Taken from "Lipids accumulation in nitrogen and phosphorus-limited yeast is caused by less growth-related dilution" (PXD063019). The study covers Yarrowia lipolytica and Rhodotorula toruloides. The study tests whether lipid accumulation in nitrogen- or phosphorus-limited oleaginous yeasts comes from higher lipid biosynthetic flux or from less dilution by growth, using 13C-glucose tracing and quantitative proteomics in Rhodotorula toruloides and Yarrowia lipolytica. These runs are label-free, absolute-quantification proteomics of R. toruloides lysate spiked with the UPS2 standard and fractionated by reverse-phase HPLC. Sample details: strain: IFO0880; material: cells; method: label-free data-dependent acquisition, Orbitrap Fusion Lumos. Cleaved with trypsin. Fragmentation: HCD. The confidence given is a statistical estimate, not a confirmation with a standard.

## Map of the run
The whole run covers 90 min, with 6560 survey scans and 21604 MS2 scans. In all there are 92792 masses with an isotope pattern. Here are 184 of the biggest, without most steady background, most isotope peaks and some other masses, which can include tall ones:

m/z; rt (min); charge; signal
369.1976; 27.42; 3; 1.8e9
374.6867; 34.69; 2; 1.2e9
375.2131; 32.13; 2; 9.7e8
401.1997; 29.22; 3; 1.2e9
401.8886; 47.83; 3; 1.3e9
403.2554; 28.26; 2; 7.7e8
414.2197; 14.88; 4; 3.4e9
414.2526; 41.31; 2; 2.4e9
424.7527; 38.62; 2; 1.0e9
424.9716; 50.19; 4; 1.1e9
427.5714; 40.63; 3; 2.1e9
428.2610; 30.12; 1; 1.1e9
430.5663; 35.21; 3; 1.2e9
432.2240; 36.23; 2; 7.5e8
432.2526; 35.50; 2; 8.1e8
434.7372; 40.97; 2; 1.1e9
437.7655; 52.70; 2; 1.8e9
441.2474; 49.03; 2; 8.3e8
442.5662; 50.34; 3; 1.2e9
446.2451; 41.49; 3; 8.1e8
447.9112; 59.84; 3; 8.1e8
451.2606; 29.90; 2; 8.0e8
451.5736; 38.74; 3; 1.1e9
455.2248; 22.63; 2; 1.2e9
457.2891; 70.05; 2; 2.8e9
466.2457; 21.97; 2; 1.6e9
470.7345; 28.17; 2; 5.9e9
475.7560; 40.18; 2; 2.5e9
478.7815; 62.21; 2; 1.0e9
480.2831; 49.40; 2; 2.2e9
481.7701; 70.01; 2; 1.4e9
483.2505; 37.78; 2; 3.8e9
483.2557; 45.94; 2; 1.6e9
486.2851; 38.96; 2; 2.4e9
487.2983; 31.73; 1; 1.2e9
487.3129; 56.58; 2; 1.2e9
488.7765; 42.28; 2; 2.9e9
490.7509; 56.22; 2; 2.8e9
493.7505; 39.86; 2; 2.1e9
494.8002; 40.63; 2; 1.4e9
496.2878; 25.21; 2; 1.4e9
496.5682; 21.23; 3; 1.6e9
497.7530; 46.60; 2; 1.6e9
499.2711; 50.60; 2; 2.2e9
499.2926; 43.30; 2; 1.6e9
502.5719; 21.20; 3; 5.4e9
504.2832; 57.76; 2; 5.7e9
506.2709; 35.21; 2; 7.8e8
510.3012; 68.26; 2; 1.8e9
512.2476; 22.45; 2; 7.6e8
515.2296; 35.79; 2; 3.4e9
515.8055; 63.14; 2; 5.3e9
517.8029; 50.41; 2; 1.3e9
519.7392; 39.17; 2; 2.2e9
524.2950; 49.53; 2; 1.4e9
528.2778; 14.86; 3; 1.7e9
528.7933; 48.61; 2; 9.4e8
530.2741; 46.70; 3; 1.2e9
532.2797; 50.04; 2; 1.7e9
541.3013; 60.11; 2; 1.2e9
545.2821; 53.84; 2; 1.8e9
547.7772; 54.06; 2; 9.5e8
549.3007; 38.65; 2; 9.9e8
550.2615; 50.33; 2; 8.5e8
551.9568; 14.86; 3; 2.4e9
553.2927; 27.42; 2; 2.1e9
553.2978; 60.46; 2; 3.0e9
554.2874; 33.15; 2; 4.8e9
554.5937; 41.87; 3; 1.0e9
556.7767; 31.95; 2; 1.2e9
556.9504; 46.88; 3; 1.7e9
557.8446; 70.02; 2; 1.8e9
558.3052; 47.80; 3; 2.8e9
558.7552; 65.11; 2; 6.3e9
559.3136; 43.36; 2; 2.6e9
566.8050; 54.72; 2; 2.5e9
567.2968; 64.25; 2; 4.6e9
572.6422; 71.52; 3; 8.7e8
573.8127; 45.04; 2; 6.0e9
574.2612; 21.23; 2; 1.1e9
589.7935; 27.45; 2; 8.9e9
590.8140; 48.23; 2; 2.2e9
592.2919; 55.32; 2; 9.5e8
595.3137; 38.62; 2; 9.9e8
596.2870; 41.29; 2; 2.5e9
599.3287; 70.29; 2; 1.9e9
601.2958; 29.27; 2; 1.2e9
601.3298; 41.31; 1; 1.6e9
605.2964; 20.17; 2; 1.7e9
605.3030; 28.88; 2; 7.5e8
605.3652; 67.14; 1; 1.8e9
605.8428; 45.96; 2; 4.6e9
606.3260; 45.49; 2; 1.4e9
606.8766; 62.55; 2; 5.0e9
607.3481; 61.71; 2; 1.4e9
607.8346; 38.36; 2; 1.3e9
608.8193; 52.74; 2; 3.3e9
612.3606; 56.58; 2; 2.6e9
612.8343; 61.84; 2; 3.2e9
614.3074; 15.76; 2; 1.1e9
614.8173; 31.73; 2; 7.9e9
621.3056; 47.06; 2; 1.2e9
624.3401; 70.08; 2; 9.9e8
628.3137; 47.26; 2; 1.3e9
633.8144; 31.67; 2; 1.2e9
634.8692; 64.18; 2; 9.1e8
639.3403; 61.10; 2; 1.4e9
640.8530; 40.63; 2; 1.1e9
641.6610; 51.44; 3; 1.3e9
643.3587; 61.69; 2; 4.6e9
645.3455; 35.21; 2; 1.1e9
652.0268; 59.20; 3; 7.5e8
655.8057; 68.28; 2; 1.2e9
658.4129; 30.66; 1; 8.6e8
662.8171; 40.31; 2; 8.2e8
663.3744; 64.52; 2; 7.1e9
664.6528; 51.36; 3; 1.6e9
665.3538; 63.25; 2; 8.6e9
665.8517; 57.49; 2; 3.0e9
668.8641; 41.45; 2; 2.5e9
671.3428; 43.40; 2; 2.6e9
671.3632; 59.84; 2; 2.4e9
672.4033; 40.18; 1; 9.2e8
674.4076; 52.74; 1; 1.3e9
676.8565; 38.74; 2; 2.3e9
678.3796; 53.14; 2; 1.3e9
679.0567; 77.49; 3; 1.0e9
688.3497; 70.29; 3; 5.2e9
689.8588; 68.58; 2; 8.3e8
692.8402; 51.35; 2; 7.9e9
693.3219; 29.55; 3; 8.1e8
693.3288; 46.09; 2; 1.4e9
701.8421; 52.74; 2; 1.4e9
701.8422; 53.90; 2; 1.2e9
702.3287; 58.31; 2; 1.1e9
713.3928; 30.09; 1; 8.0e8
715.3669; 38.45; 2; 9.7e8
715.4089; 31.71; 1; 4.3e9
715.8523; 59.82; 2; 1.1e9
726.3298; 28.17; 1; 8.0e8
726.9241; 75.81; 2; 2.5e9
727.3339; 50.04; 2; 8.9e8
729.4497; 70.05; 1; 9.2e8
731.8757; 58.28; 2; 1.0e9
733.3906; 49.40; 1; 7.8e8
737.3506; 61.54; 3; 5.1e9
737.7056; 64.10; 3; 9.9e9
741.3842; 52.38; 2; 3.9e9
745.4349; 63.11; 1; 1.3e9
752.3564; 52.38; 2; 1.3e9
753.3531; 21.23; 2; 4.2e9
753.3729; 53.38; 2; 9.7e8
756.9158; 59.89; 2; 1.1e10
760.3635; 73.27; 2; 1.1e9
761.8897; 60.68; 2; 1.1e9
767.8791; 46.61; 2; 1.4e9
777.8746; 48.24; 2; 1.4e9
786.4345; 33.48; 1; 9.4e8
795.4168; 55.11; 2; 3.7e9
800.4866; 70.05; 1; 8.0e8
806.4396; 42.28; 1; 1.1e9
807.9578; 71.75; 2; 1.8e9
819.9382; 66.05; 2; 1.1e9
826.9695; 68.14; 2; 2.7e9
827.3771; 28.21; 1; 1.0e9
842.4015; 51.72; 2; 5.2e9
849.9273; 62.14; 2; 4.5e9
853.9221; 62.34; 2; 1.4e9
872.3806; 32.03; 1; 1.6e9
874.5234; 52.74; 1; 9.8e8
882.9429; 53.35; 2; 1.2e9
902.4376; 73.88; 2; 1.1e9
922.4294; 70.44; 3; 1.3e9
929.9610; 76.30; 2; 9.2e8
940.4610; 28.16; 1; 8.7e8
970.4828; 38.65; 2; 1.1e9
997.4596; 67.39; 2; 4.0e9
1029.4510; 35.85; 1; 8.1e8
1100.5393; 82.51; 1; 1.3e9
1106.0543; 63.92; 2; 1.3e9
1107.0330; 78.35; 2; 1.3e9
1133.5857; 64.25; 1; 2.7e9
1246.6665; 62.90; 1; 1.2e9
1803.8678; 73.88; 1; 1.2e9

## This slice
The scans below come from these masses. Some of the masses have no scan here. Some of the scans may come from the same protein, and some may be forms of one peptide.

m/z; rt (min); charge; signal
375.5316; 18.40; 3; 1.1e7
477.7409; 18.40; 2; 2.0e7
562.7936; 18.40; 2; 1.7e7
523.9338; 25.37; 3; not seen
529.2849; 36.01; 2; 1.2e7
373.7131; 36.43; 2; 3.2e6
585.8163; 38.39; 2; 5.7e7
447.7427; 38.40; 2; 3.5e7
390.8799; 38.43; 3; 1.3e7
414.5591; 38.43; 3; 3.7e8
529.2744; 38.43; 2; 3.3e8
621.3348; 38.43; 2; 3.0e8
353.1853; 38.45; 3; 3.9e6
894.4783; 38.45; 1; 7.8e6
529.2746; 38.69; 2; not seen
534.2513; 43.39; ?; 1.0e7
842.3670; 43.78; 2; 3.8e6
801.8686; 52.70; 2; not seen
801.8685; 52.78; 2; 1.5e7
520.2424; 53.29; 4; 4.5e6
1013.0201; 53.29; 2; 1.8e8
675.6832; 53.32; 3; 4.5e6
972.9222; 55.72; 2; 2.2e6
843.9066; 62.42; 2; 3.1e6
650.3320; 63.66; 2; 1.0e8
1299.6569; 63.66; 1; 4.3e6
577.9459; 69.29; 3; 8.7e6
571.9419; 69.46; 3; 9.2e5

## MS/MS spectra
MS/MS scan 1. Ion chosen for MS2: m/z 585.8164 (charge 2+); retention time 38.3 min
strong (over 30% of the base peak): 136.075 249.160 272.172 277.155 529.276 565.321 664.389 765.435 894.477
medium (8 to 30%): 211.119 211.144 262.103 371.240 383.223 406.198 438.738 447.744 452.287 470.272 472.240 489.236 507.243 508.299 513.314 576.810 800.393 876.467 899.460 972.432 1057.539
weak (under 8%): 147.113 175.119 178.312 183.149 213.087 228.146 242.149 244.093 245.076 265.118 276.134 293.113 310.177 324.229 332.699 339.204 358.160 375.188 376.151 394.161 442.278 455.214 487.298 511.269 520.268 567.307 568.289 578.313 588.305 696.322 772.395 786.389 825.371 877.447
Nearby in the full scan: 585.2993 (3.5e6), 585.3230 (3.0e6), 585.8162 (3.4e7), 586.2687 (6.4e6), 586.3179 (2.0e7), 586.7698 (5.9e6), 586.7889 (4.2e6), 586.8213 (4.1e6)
Peak assignments:
* 175.119 = y1 +R
* 272.172 = y2 +P
* 371.240 = y3 +V
* 508.299 = y4 +H
* 565.321 = y5 +G
* 664.389 = y6 +V
* 332.699 = y6++
* 765.435 = y7 +T
* 383.223 = y7++
* 894.477 = y8 +E
* 447.744 = y8++
* 1057.539 = y9 +Y
* 529.276 = y9++
* 277.155 = b2 +LY
* 406.198 = b3 +E
* 507.243 = b4 +T
* 800.393 = b7 +VGH
* 899.460 = b8 +V
* 876.467 = y8-H2O
* 877.447 = y8-NH3
* 438.738 = y8-H2O++
* 520.268 = y9-H2O++
* 489.236 = b4-H2O
* 588.305 = b5-H2O
* 249.160 = a2
* 772.395 = a7
* 576.810 = precursor-H2O++
* 265.118 = int YE-CO
* 293.113 = int YE
* 376.151 = int YET-H2O
* 394.161 = int YET
* 136.075 = Imm-Y
Peptide matches:
1) LYETVGHVPR	secure

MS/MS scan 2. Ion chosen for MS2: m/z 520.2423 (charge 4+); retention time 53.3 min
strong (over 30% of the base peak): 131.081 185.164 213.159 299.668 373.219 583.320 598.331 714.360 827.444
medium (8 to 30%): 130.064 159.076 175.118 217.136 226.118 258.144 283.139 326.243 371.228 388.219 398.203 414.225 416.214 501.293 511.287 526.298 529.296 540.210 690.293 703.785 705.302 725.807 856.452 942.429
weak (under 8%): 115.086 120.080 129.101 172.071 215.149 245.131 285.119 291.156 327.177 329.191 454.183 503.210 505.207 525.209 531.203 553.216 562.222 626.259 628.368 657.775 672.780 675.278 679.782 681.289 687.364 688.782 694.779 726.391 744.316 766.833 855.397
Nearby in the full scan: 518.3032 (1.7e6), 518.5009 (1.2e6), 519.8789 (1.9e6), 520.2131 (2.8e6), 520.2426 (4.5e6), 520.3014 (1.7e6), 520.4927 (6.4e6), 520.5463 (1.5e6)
Peak assignments:
* 175.118 = y1 +R
* 373.219 = y3 +PT
* 598.331 = y5 +PQ
* 299.668 = y5++
* 726.391 = y7 +GA
* 562.222 = y11++
* 725.807 = y15++
* 159.076 = b2 +SA
* 416.214 = b5 +SGL
* 529.296 = b6 +L
* 628.368 = b7 +V
* 856.452 = b10 +GNG
* 291.156 = y5-NH3++
* 553.216 = y11-H2O++
* 688.782 = y14-NH3++
* 285.119 = b4-H2O
* 398.203 = b5-H2O
* 511.287 = b6-H2O
* 131.081 = a2
* 388.219 = a5
* 226.118 = int GAP
* 258.144 = int SGL
* 326.243 = int LLV
* 371.228 = int SGLL
Peptide matches:
1) SASGLLVGNGVADSAGAPQPTR with an iron(III) ion in place of three protons (+52.911 Da); the site is not settled	uncertain

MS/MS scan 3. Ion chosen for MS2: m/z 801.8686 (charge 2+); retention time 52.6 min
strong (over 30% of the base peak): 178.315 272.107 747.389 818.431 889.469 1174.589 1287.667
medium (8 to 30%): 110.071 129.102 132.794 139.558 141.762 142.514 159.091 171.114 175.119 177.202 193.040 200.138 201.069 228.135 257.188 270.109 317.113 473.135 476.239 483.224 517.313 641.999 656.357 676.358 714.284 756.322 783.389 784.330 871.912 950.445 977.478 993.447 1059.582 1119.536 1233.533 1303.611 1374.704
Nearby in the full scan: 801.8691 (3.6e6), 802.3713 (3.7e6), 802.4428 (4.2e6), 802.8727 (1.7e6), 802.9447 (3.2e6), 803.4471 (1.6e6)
Peak assignments:
* 476.239 = y4
* 676.358 = y6 +TV
* 747.389 = y7 +A
* 818.431 = y8 +A
* 889.469 = y9 +A
* 1059.582 = y11 +GL
* 1174.589 = y12 +D
* 714.284 = b6
* 129.102 = y1-H2O
* 272.107 = a2
* 473.135 = int C[Nethylmaleimide]ED
Peptide matches:
1) AC[Nethylmaleimide]EDGLAAATVEEAK	secure

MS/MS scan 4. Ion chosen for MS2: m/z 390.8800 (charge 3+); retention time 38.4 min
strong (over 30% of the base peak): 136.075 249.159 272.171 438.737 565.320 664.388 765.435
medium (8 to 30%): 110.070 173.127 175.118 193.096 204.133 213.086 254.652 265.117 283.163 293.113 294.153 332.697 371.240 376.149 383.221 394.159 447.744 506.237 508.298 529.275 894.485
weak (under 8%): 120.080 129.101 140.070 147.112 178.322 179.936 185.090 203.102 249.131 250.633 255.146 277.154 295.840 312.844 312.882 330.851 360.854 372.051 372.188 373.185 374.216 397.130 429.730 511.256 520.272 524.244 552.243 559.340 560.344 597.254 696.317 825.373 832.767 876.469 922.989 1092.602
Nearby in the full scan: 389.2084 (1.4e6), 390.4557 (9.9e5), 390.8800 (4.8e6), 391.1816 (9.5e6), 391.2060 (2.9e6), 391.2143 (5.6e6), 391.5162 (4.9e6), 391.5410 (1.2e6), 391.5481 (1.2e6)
The same neutral mass as scan 1, in a different charge state and at about the same time. Recurring here: scan 1's y5, y6, y6++, y7, y7++, y8, y8++ and y9++.
Peak assignments:
* 175.118 = y1 +R
* 272.171 = y2 +P
* 371.240 = y3 +V
* 508.298 = y4 +H
* 254.652 = y4++
* 565.320 = y5 +G
* 283.163 = y5++
* 664.388 = y6 +V
* 332.697 = y6++
* 765.435 = y7 +T
* 383.221 = y7++
* 894.485 = y8 +E
* 447.744 = y8++
* 529.275 = y9++ +Y
* 277.154 = b2 +LY
* 255.146 = y2-NH3
* 374.216 = y7-H2O++
* 876.469 = y8-H2O
* 438.737 = y8-H2O++
* 520.272 = y9-H2O++
* 249.159 = a2
* 265.117 = int YE-CO
* 293.113 = int YE
* 294.153 = int VGH
* 376.149 = int YET-H2O
* 394.159 = int YET
* 110.070 = Imm-H
* 136.075 = Imm-Y
Peptide matches:
1) LYETVGHVPR	secure

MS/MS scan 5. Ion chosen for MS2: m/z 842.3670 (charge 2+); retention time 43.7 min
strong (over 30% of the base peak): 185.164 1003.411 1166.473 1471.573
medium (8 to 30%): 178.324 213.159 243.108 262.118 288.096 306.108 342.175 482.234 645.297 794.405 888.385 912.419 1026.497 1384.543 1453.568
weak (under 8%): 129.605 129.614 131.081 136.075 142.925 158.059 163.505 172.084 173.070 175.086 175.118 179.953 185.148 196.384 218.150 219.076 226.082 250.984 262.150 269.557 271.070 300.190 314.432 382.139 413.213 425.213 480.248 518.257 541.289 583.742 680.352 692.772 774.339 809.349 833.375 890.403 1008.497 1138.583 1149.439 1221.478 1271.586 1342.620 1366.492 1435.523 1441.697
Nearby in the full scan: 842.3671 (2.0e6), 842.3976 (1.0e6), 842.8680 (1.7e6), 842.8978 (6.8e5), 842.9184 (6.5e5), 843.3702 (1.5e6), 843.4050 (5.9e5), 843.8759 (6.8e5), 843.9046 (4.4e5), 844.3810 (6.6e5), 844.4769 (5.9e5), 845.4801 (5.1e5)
Peak assignments:
* 175.118 = y1 +R
* 262.150 = y2 +S
* 425.213 = y3 +Y
* 482.234 = y4 +G
* 645.297 = y5 +Y
* 774.339 = y6 +E
* 888.385 = y7 +N
* 1003.411 = y8 +D
* 1166.473 = y9 +Y
* 583.742 = y9++
* 1384.543 = y10 +W[Dioxidation]
* 692.772 = y10++
* 1471.573 = y11 +S
* 213.159 = b2 +LV
* 300.190 = b3 +S
* 518.257 = b4 +W[Dioxidation]
* 1149.439 = y9-NH3
* 1453.568 = y11-H2O
* 185.164 = a2
* 288.096 = int SW[Dioxidation]-H2O
* 306.108 = int SW[Dioxidation]
* 382.139 = int W[Dioxidation]Y
* 136.075 = Imm-Y
Peptide matches:
1) LVSW[Dioxidation]YDNEYGYSR	probable

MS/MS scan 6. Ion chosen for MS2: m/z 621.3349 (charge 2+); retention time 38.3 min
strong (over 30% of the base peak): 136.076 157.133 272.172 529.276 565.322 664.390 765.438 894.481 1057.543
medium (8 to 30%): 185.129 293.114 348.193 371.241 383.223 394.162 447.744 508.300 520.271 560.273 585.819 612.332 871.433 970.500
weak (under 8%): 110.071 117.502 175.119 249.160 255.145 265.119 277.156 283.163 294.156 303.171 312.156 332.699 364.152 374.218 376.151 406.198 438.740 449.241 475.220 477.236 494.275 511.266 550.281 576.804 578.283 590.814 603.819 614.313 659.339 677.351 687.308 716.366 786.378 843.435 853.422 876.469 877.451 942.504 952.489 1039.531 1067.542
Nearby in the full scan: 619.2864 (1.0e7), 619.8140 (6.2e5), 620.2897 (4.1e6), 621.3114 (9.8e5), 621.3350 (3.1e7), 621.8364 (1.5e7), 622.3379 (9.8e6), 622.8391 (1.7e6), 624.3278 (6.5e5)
Relative to scan 1, this peptide measures about 71.04 Da heavier. Shared peaks include scan 1's y6, y6++, y7, y7++, y8, y8++, y9 and y9++. Shifted by that mass: that scan's b2 to 348.193 (b3 here), b3 to 477.236 (b4 here), b4 to 578.283 (b5 here), b7 to 871.433 (b8 here), b8 to 970.500 (b9 here).
Peak assignments:
* 175.119 = y1 +R
* 272.172 = y2 +P
* 371.241 = y3 +V
* 508.300 = y4 +H
* 565.322 = y5 +G
* 283.163 = y5++
* 664.390 = y6 +V
* 332.699 = y6++
* 765.438 = y7 +T
* 383.223 = y7++
* 894.481 = y8 +E
* 447.744 = y8++
* 1057.543 = y9 +Y
* 529.276 = y9++
* 585.819 = y10++ +L
* 185.129 = b2 +AL
* 348.193 = b3 +Y
* 477.236 = b4 +E
* 578.283 = b5 +T
* 677.351 = b6 +V
* 871.433 = b8 +GH
* 970.500 = b9 +V
* 255.145 = y2-NH3
* 374.218 = y7-H2O++
* 876.469 = y8-H2O
* 877.451 = y8-NH3
* 438.740 = y8-H2O++
* 1039.531 = y9-H2O
* 520.271 = y9-H2O++
* 560.273 = b5-H2O
* 659.339 = b6-H2O
* 716.366 = b7-H2O
* 853.422 = b8-H2O
* 952.489 = b9-H2O
* 157.133 = a2
* 449.241 = a4
* 843.435 = a8
* 942.504 = a9
* 612.332 = precursor-H2O++
* 249.160 = int LY-CO
* 265.119 = int YE-CO
* 277.156 = int LY
* 293.114 = int YE
* 294.156 = int VGH
* 376.151 = int YET-H2O
* 394.162 = int YET
* 406.198 = int LYE
* 110.071 = Imm-H
* 136.076 = Imm-Y
Peptide matches:
1) ALYETVGHVPR	secure

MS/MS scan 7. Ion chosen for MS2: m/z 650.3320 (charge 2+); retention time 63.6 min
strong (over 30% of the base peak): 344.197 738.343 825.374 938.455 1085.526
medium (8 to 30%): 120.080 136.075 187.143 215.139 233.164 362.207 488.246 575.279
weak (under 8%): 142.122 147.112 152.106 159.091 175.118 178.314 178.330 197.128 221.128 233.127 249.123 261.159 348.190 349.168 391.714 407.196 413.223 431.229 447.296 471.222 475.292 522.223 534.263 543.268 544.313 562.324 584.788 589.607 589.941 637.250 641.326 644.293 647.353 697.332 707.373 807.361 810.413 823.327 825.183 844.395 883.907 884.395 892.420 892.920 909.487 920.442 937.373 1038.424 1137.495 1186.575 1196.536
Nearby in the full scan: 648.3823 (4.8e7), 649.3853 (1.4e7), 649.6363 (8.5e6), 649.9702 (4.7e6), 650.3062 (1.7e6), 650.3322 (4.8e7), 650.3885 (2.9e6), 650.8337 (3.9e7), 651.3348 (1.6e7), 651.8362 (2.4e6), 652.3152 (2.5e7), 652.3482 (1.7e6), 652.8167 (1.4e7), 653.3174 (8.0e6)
Peak assignments:
* 175.118 = y1 +R
* 488.246 = y4 +PTD
* 575.279 = y5 +S
* 738.343 = y6 +Y
* 825.374 = y7 +S
* 938.455 = y8 +L
* 1085.526 = y9 +F
* 543.268 = y9++
* 1186.575 = y10 +T
* 215.139 = b2 +LT
* 362.207 = b3 +F
* 475.292 = b4 +L
* 562.324 = b5 +S
* 471.222 = y4-NH3
* 807.361 = y7-H2O
* 920.442 = y8-H2O
* 534.263 = y9-H2O++
* 584.788 = y10-H2O++
* 197.128 = b2-H2O
* 344.197 = b3-H2O
* 544.313 = b5-H2O
* 707.373 = b6-H2O
* 187.143 = a2
* 447.296 = a4
* 641.326 = precursor-H2O++
* 221.128 = int TF-CO
* 233.164 = int FL-CO
* 249.123 = int TF
* 261.159 = int FL
* 348.190 = int FLS
* 120.080 = Imm-F
* 136.075 = Imm-Y
Peptide matches:
1) LTFLSYSPTDR	secure

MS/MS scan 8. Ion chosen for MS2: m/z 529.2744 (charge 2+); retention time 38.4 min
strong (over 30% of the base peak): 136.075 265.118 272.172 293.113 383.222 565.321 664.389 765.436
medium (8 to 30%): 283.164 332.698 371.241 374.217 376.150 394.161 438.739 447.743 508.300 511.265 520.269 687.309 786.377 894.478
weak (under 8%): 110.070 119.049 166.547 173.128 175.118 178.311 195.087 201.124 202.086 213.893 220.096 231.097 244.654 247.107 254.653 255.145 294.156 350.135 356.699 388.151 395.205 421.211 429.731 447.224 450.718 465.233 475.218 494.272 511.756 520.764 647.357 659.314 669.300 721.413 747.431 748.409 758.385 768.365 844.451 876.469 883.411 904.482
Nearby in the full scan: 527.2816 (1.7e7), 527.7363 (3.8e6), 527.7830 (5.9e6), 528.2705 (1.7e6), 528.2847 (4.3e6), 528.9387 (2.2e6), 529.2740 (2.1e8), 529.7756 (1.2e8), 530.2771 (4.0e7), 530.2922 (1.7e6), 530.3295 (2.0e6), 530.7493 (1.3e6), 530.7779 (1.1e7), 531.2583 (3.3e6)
Compared with scan 4, this peptide measures about 113.08 Da lighter. The two peak together, so the shorter may have broken off the longer in the ion source. Shared peaks include that scan's y5, y5++, y6, y6++, y7, y7++, y8 and y8++.
Peak assignments:
* 175.118 = y1 +R
* 272.172 = y2 +P
* 371.241 = y3 +V
* 508.300 = y4 +H
* 254.653 = y4++
* 565.321 = y5 +G
* 283.164 = y5++
* 664.389 = y6 +V
* 332.698 = y6++
* 765.436 = y7 +T
* 383.222 = y7++
* 894.478 = y8 +E
* 447.743 = y8++
* 293.113 = b2 +YE
* 394.161 = b3 +T
* 687.309 = b6 +VGH
* 786.377 = b7 +V
* 255.145 = y2-NH3
* 647.357 = y6-NH3
* 747.431 = y7-H2O
* 748.409 = y7-NH3
* 374.217 = y7-H2O++
* 876.469 = y8-H2O
* 438.739 = y8-H2O++
* 376.150 = b3-H2O
* 475.218 = b4-H2O
* 669.300 = b6-H2O
* 768.365 = b7-H2O
* 265.118 = a2
* 659.314 = a6
* 758.385 = a7
* 520.269 = precursor-H2O++
* 520.764 = precursor-NH3++
* 173.128 = int TV-CO
* 195.087 = int GH
* 201.124 = int TV
* 231.097 = int ET
* 294.156 = int VGH
* 395.205 = int TVGH
* 110.070 = Imm-H
* 136.075 = Imm-Y
Peptide matches:
1) YETVGHVPR	secure

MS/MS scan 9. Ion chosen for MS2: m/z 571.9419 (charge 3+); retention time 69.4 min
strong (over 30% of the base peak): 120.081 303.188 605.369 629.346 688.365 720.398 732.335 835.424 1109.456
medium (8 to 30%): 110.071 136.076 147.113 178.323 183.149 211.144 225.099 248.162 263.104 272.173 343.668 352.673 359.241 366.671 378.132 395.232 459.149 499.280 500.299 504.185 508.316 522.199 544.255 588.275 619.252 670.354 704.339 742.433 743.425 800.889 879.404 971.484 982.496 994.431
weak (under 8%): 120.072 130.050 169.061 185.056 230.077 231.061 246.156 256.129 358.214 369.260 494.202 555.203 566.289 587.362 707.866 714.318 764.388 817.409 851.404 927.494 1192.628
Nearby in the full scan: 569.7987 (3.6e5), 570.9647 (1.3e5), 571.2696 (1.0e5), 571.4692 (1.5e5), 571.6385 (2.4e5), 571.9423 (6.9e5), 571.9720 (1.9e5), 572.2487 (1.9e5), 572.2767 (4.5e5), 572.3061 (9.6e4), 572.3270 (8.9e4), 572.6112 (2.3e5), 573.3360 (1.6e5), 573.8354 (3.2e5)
Peak assignments:
* 147.113 = y1 +K
* 248.162 = y2 +T
* 395.232 = y3 +F
* 508.316 = y4 +L
* 605.369 = y5 +P
* 303.188 = y5++
* 720.398 = y6 +D
* 835.424 = y7 +D
* 982.496 = y8 +F
* 1192.628 = y10 +PL
* 764.388 = y13++ +ES[Dehydrated]H
* 522.199 = b5
* 619.252 = b6 +P
* 732.335 = b7 +L
* 366.671 = b7++
* 879.404 = b8 +F
* 994.431 = b9 +D
* 1109.456 = b10 +D
* 587.362 = y5-H2O
* 817.409 = y7-H2O
* 169.061 = b2-H2O
* 504.185 = b5-H2O
* 714.318 = b7-H2O
* 494.202 = a5
* 704.339 = a7
* 851.404 = a8
* 183.149 = int PL-CO
* 211.144 = int PL
* 231.061 = int DD
* 263.104 = int FD
* 358.214 = int PLF
* 378.132 = int FDD
* 110.071 = Imm-H
* 120.081 = Imm-F
Peptide matches:
1) EGES[Dehydrated]HPLFDDPLFTK	uncertain
2) EGE[Dehydrated]SHPLFDDPLFTK	outside chance
3) E[Dehydrated]GESHPLFDDPLFTK	outside chance

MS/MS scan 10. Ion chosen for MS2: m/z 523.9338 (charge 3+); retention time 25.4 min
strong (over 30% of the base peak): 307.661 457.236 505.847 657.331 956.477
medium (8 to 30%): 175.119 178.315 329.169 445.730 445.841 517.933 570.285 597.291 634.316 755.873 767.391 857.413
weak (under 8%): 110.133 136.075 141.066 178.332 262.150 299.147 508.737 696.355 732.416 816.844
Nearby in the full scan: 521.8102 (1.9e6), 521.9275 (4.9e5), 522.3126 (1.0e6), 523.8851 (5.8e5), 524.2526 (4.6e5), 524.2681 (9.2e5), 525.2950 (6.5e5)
Peak assignments:
* 175.119 = y1 +R
* 657.331 = y5
* 329.169 = y5++
* 857.413 = y7 +AE
* 956.477 = y8 +V
* 307.661 = b4++
* 457.236 = b7++ +VAE
* 570.285 = b9++ +PE
* 634.316 = b10++ +Q
* 597.291 = b4-NH3
* 299.147 = b4-NH3++
* 696.355 = b5-NH3
* 767.391 = b6-NH3
* 517.933 = precursor-H2O+++
Peptide matches:
1) RRWDVAEPEQQR	secure

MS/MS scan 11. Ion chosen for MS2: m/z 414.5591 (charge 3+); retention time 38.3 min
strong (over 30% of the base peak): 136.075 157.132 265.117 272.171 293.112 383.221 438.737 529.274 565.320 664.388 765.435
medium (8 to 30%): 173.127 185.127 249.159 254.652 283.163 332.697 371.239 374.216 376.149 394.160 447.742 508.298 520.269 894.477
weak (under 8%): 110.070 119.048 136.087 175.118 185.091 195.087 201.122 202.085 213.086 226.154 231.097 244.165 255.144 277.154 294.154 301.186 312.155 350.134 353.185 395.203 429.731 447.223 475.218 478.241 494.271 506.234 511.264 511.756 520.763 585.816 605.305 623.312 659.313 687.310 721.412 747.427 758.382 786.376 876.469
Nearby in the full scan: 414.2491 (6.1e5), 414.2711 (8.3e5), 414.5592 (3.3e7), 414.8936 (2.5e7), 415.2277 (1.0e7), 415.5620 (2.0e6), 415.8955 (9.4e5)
Same neutral mass as scan 6, at another charge and at about the same time. Shared peaks include scan 6's y6, y6++, y7, y7++, y8, y8++, y9++ and y10++.
Peak assignments:
* 175.118 = y1 +R
* 272.171 = y2 +P
* 371.239 = y3 +V
* 508.298 = y4 +H
* 254.652 = y4++
* 565.320 = y5 +G
* 283.163 = y5++
* 664.388 = y6 +V
* 332.697 = y6++
* 765.435 = y7 +T
* 383.221 = y7++
* 894.477 = y8 +E
* 447.742 = y8++
* 529.274 = y9++ +Y
* 353.185 = y9+++
* 585.816 = y10++ +L
* 185.127 = b2 +AL
* 255.144 = y2-NH3
* 747.427 = y7-H2O
* 374.216 = y7-H2O++
* 876.469 = y8-H2O
* 438.737 = y8-H2O++
* 520.269 = y9-H2O++
* 520.763 = y9-NH3++
* 157.132 = a2
* 173.127 = int TV-CO
* 195.087 = int GH
* 201.122 = int TV
* 213.086 = int ET-H2O
* 231.097 = int ET
* 249.159 = int LY-CO
* 265.117 = int YE-CO
* 277.154 = int LY
* 293.112 = int YE
* 294.154 = int VGH
* 376.149 = int YET-H2O
* 394.160 = int YET
* 395.203 = int TVGH
* 110.070 = Imm-H
* 136.075 = Imm-Y
Peptide matches:
1) ALYETVGHVPR	secure

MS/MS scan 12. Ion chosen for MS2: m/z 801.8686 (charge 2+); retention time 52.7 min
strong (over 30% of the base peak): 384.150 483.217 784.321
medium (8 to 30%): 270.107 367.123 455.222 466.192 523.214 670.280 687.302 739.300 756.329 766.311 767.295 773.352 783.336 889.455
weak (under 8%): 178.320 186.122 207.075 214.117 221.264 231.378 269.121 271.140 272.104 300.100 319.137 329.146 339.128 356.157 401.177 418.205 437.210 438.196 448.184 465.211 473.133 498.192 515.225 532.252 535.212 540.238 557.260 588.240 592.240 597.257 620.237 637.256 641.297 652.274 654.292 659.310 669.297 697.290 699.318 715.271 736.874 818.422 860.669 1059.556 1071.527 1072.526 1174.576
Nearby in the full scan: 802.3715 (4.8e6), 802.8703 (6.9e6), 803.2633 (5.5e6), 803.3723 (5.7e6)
Same precursor as scan 3 and at about the same time. Recurring here: that scan's y8, y9 and y12.
Peak assignments:
* 818.422 = y8
* 889.455 = y9 +A
* 1059.556 = y11 +GL
* 1174.576 = y12 +D
* 300.100 = b2 +AC[Nethylmaleimide]
* 659.310 = y6-NH3
* 767.295 = b7-H2O
* 272.104 = a2
Peptide matches:
1) AC[Nethylmaleimide]EDGLAAATVEEAK	uncertain

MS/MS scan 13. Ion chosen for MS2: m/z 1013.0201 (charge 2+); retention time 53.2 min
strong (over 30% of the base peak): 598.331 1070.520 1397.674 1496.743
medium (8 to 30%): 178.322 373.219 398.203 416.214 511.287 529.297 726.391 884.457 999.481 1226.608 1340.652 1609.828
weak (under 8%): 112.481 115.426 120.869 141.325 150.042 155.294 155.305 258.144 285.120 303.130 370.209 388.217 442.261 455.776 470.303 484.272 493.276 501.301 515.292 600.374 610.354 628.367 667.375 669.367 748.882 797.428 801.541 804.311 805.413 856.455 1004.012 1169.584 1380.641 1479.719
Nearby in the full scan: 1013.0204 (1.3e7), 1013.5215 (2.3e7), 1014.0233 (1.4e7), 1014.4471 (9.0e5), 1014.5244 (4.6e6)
Peak assignments:
* 373.219 = y3 +PTR
* 598.331 = y5 +PQ
* 669.367 = y6 +A
* 726.391 = y7 +G
* 797.428 = y8 +A
* 884.457 = y9 +S
* 999.481 = y10 +D
* 1070.520 = y11 +A
* 1169.584 = y12 +V
* 1226.608 = y13 +G
* 1340.652 = y14 +N
* 1397.674 = y15 +G
* 1496.743 = y16 +V
* 748.882 = y16++
* 1609.828 = y17 +L
* 805.413 = y17++
* 303.130 = b4
* 416.214 = b5 +L
* 529.297 = b6 +L
* 628.367 = b7 +V
* 856.455 = b10 +GNG
* 1380.641 = y15-NH3
* 1479.719 = y16-NH3
* 285.120 = b4-H2O
* 398.203 = b5-H2O
* 511.287 = b6-H2O
* 610.354 = b7-H2O
* 667.375 = b8-H2O
* 388.217 = a5
* 501.301 = a6
* 600.374 = a7
* 1004.012 = precursor-H2O++
* 258.144 = int SGL
Peptide matches:
1) SASGLLVGNGVADSAGAPQPTR	secure

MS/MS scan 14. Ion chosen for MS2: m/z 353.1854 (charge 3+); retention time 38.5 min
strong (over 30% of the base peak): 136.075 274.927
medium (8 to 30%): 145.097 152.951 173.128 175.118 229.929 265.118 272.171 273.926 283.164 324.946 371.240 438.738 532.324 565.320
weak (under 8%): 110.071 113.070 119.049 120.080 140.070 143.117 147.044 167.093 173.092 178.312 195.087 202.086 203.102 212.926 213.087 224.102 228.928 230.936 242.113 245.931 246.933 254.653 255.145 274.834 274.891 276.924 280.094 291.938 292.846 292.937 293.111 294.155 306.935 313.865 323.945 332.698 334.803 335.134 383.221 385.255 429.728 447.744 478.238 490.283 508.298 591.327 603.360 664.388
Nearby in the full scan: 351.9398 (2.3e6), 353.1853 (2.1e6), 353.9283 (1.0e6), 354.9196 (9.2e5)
The same neutral mass as scan 8, in a different charge state and at about the same time. Recurring here: that scan's y4, y4++, y5, y5++, y6, y6++, y7++ and y8++.
Peak assignments:
* 175.118 = y1 +R
* 272.171 = y2 +P
* 371.240 = y3 +V
* 508.298 = y4 +H
* 254.653 = y4++
* 565.320 = y5 +G
* 283.164 = y5++
* 664.388 = y6 +V
* 332.698 = y6++
* 383.221 = y7++ +T
* 447.744 = y8++ +E
* 293.111 = b2 +YE
* 255.145 = y2-NH3
* 438.738 = y8-H2O++
* 265.118 = a2
* 294.155 = int VGH
* 110.071 = Imm-H
* 136.075 = Imm-Y
Peptide matches:
1) YETVGHVPR	secure

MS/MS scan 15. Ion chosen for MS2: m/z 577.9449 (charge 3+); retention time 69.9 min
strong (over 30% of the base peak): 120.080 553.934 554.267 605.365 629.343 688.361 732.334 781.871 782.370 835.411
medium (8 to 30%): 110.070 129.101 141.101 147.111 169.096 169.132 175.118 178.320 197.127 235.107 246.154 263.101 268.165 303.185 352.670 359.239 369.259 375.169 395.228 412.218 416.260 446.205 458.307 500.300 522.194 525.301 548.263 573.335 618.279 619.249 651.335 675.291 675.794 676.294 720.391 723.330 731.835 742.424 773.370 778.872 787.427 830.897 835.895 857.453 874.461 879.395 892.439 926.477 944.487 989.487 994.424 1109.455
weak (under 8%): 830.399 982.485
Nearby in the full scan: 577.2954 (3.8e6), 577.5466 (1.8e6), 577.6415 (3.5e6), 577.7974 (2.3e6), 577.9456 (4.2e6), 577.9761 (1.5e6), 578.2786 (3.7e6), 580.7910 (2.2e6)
Peak assignments:
* 147.111 = y1 +K
* 395.228 = y3 +FT
* 605.365 = y5 +PL
* 303.185 = y5++
* 720.391 = y6 +D
* 835.411 = y7 +D
* 982.485 = y8 +F
* 773.370 = y13++
* 129.101 = y1-H2O
* 522.194 = b5-H2O
* 619.249 = b6-H2O
* 732.334 = b7-H2O
* 879.395 = b8-H2O
* 994.424 = b9-H2O
* 1109.455 = b10-H2O
* 110.070 = Imm-H
* 120.080 = Imm-F
Peptide matches:
1) EGESHPLFDDPLFTK	secure

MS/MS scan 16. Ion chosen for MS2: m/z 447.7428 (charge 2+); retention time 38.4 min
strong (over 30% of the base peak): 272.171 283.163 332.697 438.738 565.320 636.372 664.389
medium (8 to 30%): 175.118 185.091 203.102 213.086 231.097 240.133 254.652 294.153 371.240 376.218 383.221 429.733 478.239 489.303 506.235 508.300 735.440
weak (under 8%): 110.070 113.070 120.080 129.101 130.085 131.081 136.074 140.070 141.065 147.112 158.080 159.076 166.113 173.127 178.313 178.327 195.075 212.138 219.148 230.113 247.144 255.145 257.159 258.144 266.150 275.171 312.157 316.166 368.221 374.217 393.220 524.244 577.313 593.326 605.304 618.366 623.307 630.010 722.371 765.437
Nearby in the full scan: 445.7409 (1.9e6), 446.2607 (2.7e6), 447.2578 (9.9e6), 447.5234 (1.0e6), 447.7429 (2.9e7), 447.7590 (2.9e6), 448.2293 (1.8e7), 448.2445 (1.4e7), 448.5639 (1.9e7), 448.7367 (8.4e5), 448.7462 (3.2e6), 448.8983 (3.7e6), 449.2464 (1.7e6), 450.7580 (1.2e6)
Relative to scan 8, this peptide measures about 163.06 Da lighter. The two peak together, so the shorter may have broken off the longer in the ion source. Shared peaks include scan 8's y4, y4++, y5, y5++, y6, y6++, y7 and y7++. Moved by the same mass: scan 8's b3 to 231.097 (b2 here), b6 to 524.244 (b5 here), b7 to 623.307 (b6 here).
Peak assignments:
* 175.118 = y1 +R
* 272.171 = y2 +P
* 371.240 = y3 +V
* 508.300 = y4 +H
* 254.652 = y4++
* 565.320 = y5 +G
* 283.163 = y5++
* 664.389 = y6 +V
* 332.697 = y6++
* 765.437 = y7 +T
* 383.221 = y7++
* 231.097 = b2 +ET
* 524.244 = b5 +VGH
* 623.307 = b6 +V
* 312.157 = b6++
* 255.145 = y2-NH3
* 374.217 = y7-H2O++
* 213.086 = b2-H2O
* 506.235 = b5-H2O
* 605.304 = b6-H2O
* 203.102 = a2
* 438.738 = precursor-H2O++
* 240.133 = int TVG-H2O
* 258.144 = int TVG
* 294.153 = int VGH
* 110.070 = Imm-H
Peptide matches:
1) ETVGHVPR	secure

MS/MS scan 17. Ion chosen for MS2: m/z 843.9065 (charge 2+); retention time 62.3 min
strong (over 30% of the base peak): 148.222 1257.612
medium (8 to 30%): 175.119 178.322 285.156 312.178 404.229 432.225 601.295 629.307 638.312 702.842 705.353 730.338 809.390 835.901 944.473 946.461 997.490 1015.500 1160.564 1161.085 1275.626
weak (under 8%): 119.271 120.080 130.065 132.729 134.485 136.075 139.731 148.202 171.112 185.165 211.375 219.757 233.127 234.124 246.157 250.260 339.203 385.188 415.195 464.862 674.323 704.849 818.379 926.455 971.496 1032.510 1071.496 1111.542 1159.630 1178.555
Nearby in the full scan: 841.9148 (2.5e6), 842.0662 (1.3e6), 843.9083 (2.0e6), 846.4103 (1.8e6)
Peak assignments: no ion series assigned
Peptide matches: no reliable match

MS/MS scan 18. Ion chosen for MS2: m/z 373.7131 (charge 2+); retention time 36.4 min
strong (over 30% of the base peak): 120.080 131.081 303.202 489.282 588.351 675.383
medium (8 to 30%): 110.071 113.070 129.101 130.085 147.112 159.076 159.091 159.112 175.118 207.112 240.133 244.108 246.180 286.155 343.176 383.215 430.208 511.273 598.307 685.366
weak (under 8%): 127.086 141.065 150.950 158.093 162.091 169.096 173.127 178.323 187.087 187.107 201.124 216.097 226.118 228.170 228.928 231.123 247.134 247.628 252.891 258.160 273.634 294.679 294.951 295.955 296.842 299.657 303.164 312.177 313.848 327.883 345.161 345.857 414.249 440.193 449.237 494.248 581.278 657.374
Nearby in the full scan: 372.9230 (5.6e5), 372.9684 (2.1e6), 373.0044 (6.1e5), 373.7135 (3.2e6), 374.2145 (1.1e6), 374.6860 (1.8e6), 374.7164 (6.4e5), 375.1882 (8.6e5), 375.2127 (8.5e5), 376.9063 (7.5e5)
Peak assignments:
* 147.112 = y1 +K
* 246.180 = y2 +V
* 303.202 = y3 +G
* 489.282 = y4 +W
* 588.351 = y5 +V
* 294.679 = y5++
* 675.383 = y6 +S
* 159.076 = b2 +AS
* 129.101 = y1-H2O
* 130.085 = y1-NH3
* 228.170 = y2-H2O
* 657.374 = y6-H2O
* 141.065 = b2-H2O
* 240.133 = b3-H2O
* 131.081 = a2
* 159.112 = int SV-CO
* 169.096 = int SV-H2O
* 187.107 = int SV
* 244.108 = int WG
* 258.160 = int VW-CO
* 286.155 = int VW
* 343.176 = int VWG
* 430.208 = int SVWG
* 159.091 = Imm-W
Peptide matches:
1) ASVWGVK	probable

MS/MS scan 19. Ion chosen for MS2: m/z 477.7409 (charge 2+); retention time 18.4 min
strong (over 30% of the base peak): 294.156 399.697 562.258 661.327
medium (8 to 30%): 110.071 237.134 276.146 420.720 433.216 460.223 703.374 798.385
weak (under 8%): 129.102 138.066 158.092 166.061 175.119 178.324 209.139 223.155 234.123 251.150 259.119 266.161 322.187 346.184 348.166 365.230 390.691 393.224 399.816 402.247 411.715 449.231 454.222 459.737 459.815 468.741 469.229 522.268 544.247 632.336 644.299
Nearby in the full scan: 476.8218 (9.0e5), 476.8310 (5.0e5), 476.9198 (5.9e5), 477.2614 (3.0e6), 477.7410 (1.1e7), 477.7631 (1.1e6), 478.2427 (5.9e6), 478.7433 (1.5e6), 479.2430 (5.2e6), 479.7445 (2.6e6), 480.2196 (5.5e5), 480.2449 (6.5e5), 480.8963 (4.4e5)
Peak assignments:
* 175.119 = y1 +R
* 346.184 = y3 +NG
* 433.216 = y4 +S
* 562.258 = y5 +E
* 661.327 = y6 +V
* 798.385 = y7 +H
* 399.697 = y7++
* 449.231 = y8++ +V
* 294.156 = b3 +GVH
* 393.224 = b4 +V
* 522.268 = b5 +E
* 158.092 = y1-NH3
* 544.247 = y5-H2O
* 644.299 = y6-NH3
* 276.146 = b3-H2O
* 129.102 = a2
* 266.161 = a3
* 365.230 = a4
* 468.741 = precursor-H2O++
* 469.229 = precursor-NH3++
* 209.139 = int VH-CO
* 237.134 = int VH
* 110.071 = Imm-H
Peptide matches:
1) GVHVESNGR	secure

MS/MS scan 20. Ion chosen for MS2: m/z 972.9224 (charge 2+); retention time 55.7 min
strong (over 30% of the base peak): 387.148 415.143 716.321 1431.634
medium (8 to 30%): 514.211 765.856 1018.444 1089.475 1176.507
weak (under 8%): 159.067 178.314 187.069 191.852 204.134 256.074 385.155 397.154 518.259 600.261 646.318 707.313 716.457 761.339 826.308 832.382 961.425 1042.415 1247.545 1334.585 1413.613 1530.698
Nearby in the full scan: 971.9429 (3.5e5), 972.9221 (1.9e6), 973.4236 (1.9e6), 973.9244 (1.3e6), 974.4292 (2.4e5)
Peak assignments:
* 204.134 = y2 +GK
* 518.259 = y5 +QGE
* 646.318 = y6 +Q
* 761.339 = y7 +D
* 832.382 = y8 +A
* 961.425 = y9 +E
* 1018.444 = y10 +G
* 1089.475 = y11 +A
* 1176.507 = y12 +S
* 1247.545 = y13 +A
* 1334.585 = y14 +S
* 1431.634 = y15 +P
* 716.321 = y15++
* 1530.698 = y16 +V
* 765.856 = y16++
* 415.143 = b2 +C[Nethylmaleimide]W
* 514.211 = b3 +V
* 1413.613 = y15-H2O
* 707.313 = y15-H2O++
* 387.148 = a2
* 187.069 = int GE
Peptide matches:
1) C[Nethylmaleimide]WVPSASAGEADQQGEGK	secure

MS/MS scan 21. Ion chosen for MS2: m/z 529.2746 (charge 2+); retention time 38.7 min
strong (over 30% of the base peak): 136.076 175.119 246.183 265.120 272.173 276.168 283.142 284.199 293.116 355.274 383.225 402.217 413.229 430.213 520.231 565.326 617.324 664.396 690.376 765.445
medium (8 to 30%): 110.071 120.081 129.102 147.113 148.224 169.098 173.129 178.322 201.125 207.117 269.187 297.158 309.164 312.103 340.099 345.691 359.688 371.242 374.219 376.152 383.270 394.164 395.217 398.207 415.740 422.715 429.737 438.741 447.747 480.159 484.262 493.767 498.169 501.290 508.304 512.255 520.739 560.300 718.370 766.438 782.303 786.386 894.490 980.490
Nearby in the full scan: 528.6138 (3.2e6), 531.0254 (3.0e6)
The same neutral mass as scan 14, at another charge and at about the same time. Recurring here: scan 14's y1, y2, y3, y4, y5, y6, y7++ and y8++.
Peak assignments:
* 175.119 = y1 +R
* 272.173 = y2 +P
* 371.242 = y3 +V
* 508.304 = y4 +H
* 565.326 = y5 +G
* 664.396 = y6 +V
* 765.445 = y7 +T
* 383.225 = y7++
* 894.490 = y8 +E
* 447.747 = y8++
* 293.116 = b2 +YE
* 394.164 = b3 +T
* 786.386 = b7
* 374.219 = y7-H2O++
* 438.741 = y8-H2O++
* 376.152 = b3-H2O
* 265.120 = a2
* 110.071 = Imm-H
* 136.076 = Imm-Y
Peptide matches:
1) YETVGHVPR	secure

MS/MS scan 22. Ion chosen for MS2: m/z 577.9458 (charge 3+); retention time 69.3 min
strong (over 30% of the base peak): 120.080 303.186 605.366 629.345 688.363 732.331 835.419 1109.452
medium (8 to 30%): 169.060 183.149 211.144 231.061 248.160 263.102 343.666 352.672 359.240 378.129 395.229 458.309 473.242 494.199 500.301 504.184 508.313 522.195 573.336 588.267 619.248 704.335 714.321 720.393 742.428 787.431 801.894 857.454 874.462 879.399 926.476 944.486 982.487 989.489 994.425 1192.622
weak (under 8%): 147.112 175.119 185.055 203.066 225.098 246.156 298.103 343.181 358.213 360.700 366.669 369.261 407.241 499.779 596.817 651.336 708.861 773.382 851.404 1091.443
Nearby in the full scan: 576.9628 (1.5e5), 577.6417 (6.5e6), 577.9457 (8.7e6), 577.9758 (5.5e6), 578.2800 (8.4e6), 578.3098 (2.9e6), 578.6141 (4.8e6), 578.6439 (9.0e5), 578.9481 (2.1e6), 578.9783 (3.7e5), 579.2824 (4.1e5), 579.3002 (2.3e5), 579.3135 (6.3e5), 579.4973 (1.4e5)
The same precursor as scan 15. The peaks in common include that scan's y1, y3, y5, y5++, y6, y7, y8 and y13++.
Peak assignments:
* 147.112 = y1 +K
* 248.160 = y2 +T
* 395.229 = y3 +F
* 508.313 = y4 +L
* 605.366 = y5 +P
* 303.186 = y5++
* 720.393 = y6 +D
* 360.700 = y6++
* 835.419 = y7 +D
* 982.487 = y8 +F
* 1192.622 = y10 +PL
* 596.817 = y10++
* 708.861 = y12++ +SH
* 773.382 = y13++ +E
* 801.894 = y14++ +G
* 169.060 = b2-H2O
* 298.103 = b3-H2O
* 522.195 = b5-H2O
* 619.248 = b6-H2O
* 732.331 = b7-H2O
* 366.669 = b7-H2O++
* 879.399 = b8-H2O
* 994.425 = b9-H2O
* 1109.452 = b10-H2O
* 183.149 = int PL-CO
* 203.066 = int DD-CO
* 211.144 = int PL
* 225.098 = int SH
* 231.061 = int DD
* 263.102 = int FD
* 358.213 = int PLF
* 378.129 = int FDD
* 473.242 = int PLFD
* 588.267 = int PLFDD
* 120.080 = Imm-F
Peptide matches:
1) EGESHPLFDDPLFTK	secure
Probably mixed in: RVIMELDSVDDVIAR (3+), giving y1 175.119, y2 246.156, y3 359.240, b3 369.261, y4 458.309, b4 500.301, y5 573.336, b5 629.345, y6 688.363, b6 742.428, y7 787.431, b7 857.454, y8 874.462, b8 944.486, y9 989.489

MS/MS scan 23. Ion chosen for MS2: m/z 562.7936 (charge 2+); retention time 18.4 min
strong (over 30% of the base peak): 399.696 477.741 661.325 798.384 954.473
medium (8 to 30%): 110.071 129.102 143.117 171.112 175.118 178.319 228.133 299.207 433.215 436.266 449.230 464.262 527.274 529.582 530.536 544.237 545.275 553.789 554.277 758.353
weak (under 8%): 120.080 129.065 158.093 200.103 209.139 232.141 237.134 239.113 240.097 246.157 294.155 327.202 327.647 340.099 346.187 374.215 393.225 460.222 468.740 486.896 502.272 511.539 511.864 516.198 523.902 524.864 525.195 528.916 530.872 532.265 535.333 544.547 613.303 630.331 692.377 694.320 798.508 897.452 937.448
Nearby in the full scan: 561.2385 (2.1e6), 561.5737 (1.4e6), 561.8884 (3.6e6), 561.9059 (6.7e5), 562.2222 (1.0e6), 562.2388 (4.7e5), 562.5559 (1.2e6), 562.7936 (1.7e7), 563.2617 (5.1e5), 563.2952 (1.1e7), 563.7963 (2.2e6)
Relative to scan 19, the neutral mass is about 170.11 Da heavier. The two peak together, so the shorter may have broken off the longer in the ion source. Shared peaks include that scan's y1, y3, y4, y6, y7, y7++ and y8++. Shifted by that mass: scan 19's b3 to 464.262 (b5 here), b5 to 692.377 (b7 here).
Peak assignments:
* 175.118 = y1 +R
* 232.141 = y2 +G
* 346.187 = y3 +N
* 433.215 = y4 +S
* 661.325 = y6 +VE
* 798.384 = y7 +H
* 399.696 = y7++
* 897.452 = y8 +V
* 449.230 = y8++
* 954.473 = y9 +G
* 477.741 = y9++
* 527.274 = y10++ +V
* 171.112 = b2 +AV
* 228.133 = b3 +G
* 327.202 = b4 +V
* 464.262 = b5 +H
* 692.377 = b7 +VE
* 158.093 = y1-NH3
* 937.448 = y9-NH3
* 468.740 = y9-H2O++
* 143.117 = a2
* 299.207 = a4
* 436.266 = a5
* 553.789 = precursor-H2O++
* 554.277 = precursor-NH3++
* 209.139 = int VH-CO
* 237.134 = int VH
* 294.155 = int GVH
* 393.225 = int VGVH
* 110.071 = Imm-H
Peptide matches:
1) AVGVHVESNGR	secure

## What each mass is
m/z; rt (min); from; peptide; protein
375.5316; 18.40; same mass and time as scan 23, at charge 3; AVGVHVESNGR; Acyltransferase ChoActase/COT/CPT (A0A0K3CIB6)
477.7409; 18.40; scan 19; GVHVESNGR; Acyltransferase ChoActase/COT/CPT (A0A0K3CIB6)
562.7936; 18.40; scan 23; AVGVHVESNGR; Acyltransferase ChoActase/COT/CPT (A0A0K3CIB6)
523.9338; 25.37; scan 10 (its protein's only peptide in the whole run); RRWDVAEPEQQR; Small nuclear ribonucleoprotein (A0A511KDF1) (rests on one peptide)
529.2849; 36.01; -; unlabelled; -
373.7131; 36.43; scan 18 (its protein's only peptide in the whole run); ASVWGVK; Protoporphyrinogen oxidase (A0A0K3CRD9) (rests on one peptide)
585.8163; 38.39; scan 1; LYETVGHVPR; Eukaryotic translation initiation factor 3 subunit F (A0A061AGY6)
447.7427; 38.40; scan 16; ETVGHVPR; Eukaryotic translation initiation factor 3 subunit F (A0A061AGY6)
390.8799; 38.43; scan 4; LYETVGHVPR; Eukaryotic translation initiation factor 3 subunit F (A0A061AGY6)
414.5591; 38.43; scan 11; ALYETVGHVPR; Eukaryotic translation initiation factor 3 subunit F (A0A061AGY6)
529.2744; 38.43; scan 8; YETVGHVPR; Eukaryotic translation initiation factor 3 subunit F (A0A061AGY6)
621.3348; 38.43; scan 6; ALYETVGHVPR; Eukaryotic translation initiation factor 3 subunit F (A0A061AGY6)
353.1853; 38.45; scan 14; YETVGHVPR; Eukaryotic translation initiation factor 3 subunit F (A0A061AGY6)
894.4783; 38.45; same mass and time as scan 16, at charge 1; ETVGHVPR; Eukaryotic translation initiation factor 3 subunit F (A0A061AGY6)
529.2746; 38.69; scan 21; YETVGHVPR; Eukaryotic translation initiation factor 3 subunit F (A0A061AGY6)
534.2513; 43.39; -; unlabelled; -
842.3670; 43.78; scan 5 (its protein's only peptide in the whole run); LVSW[Dioxidation]YDNEYGYSR; Glyceraldehyde-3-phosphate dehydrogenase (A0A0K3CP51) (rests on one peptide)
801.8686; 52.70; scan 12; AC[Nethylmaleimide]EDGLAAATVEEAK (uncertain); Acyltransferase ChoActase/COT/CPT (A0A0K3CIB6), if the peptide is right
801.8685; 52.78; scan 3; AC[Nethylmaleimide]EDGLAAATVEEAK; Acyltransferase ChoActase/COT/CPT (A0A0K3CIB6)
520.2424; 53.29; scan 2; SASGLLVGNGVADSAGAPQPTR with an iron(III) ion in place of three protons (+52.911 Da); the site is not settled (only a guess); BY PROTMAP: gi|472585965|gb|EMS23507.1| U3 small nucleolar RNA-associated protein 5 [Rhodosporidium toruloides NP11] gi|647395637|emb|CDR37218.1| RHTO0S02e12156g1_1 [Rhodosporidium toruloides] (A0A0K3CHR6), if the peptide is right
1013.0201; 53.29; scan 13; SASGLLVGNGVADSAGAPQPTR; BY PROTMAP: gi|472585965|gb|EMS23507.1| U3 small nucleolar RNA-associated protein 5 [Rhodosporidium toruloides NP11] gi|647395637|emb|CDR37218.1| RHTO0S02e12156g1_1 [Rhodosporidium toruloides] (A0A0K3CHR6)
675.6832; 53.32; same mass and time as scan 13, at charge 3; SASGLLVGNGVADSAGAPQPTR; BY PROTMAP: gi|472585965|gb|EMS23507.1| U3 small nucleolar RNA-associated protein 5 [Rhodosporidium toruloides NP11] gi|647395637|emb|CDR37218.1| RHTO0S02e12156g1_1 [Rhodosporidium toruloides] (A0A0K3CHR6)
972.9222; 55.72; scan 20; C[Nethylmaleimide]WVPSASAGEADQQGEGK; BY PROTMAP: gi|472585965|gb|EMS23507.1| U3 small nucleolar RNA-associated protein 5 [Rhodosporidium toruloides NP11] gi|647395637|emb|CDR37218.1| RHTO0S02e12156g1_1 [Rhodosporidium toruloides] (A0A0K3CHR6)
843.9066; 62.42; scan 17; unlabelled; -
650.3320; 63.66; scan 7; LTFLSYSPTDR; BY PROTMAP: gi|472585965|gb|EMS23507.1| U3 small nucleolar RNA-associated protein 5 [Rhodosporidium toruloides NP11] gi|647395637|emb|CDR37218.1| RHTO0S02e12156g1_1 [Rhodosporidium toruloides] (A0A0K3CHR6)
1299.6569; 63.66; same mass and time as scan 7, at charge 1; LTFLSYSPTDR; BY PROTMAP: gi|472585965|gb|EMS23507.1| U3 small nucleolar RNA-associated protein 5 [Rhodosporidium toruloides NP11] gi|647395637|emb|CDR37218.1| RHTO0S02e12156g1_1 [Rhodosporidium toruloides] (A0A0K3CHR6)
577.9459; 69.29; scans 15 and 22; EGESHPLFDDPLFTK; Acyltransferase ChoActase/COT/CPT (A0A0K3CIB6)
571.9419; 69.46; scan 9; EGES[Dehydrated]HPLFDDPLFTK (site uncertain); Acyltransferase ChoActase/COT/CPT (A0A0K3CIB6)

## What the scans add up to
- Scans 1, 4, 6, 8, 11, 14, 16 and 21: 4 peptides of Eukaryotic translation initiation factor 3 subunit F (RHTO0S_02e01442g, A0A061AGY6). These scans cover residues 246-256 of its 324 residues.
- Scans 3, 9, 15, 19, 22 and 23: 4 peptides of Acyltransferase ChoActase/COT/CPT (FGENESH: predicted gene_8.83, A0A0K3CIB6). These scans cover residues 395-405, 600-614 and 687-701 of its 704 residues. Scan 12 may belong here too.
- Scans 7, 13 and 20: 3 peptides of BY PROTMAP: gi|472585965|gb|EMS23507.1| U3 small nucleolar RNA-associated protein 5 [Rhodosporidium toruloides NP11] gi|647395637|emb|CDR37218.1| RHTO0S02e12156g1_1 [Rhodosporidium toruloides] (FGENESH: predicted gene_5.162, A0A0K3CHR6). These scans cover residues 83-100, 302-312 and 465-486 of its 871 residues. Scan 2 may belong here too.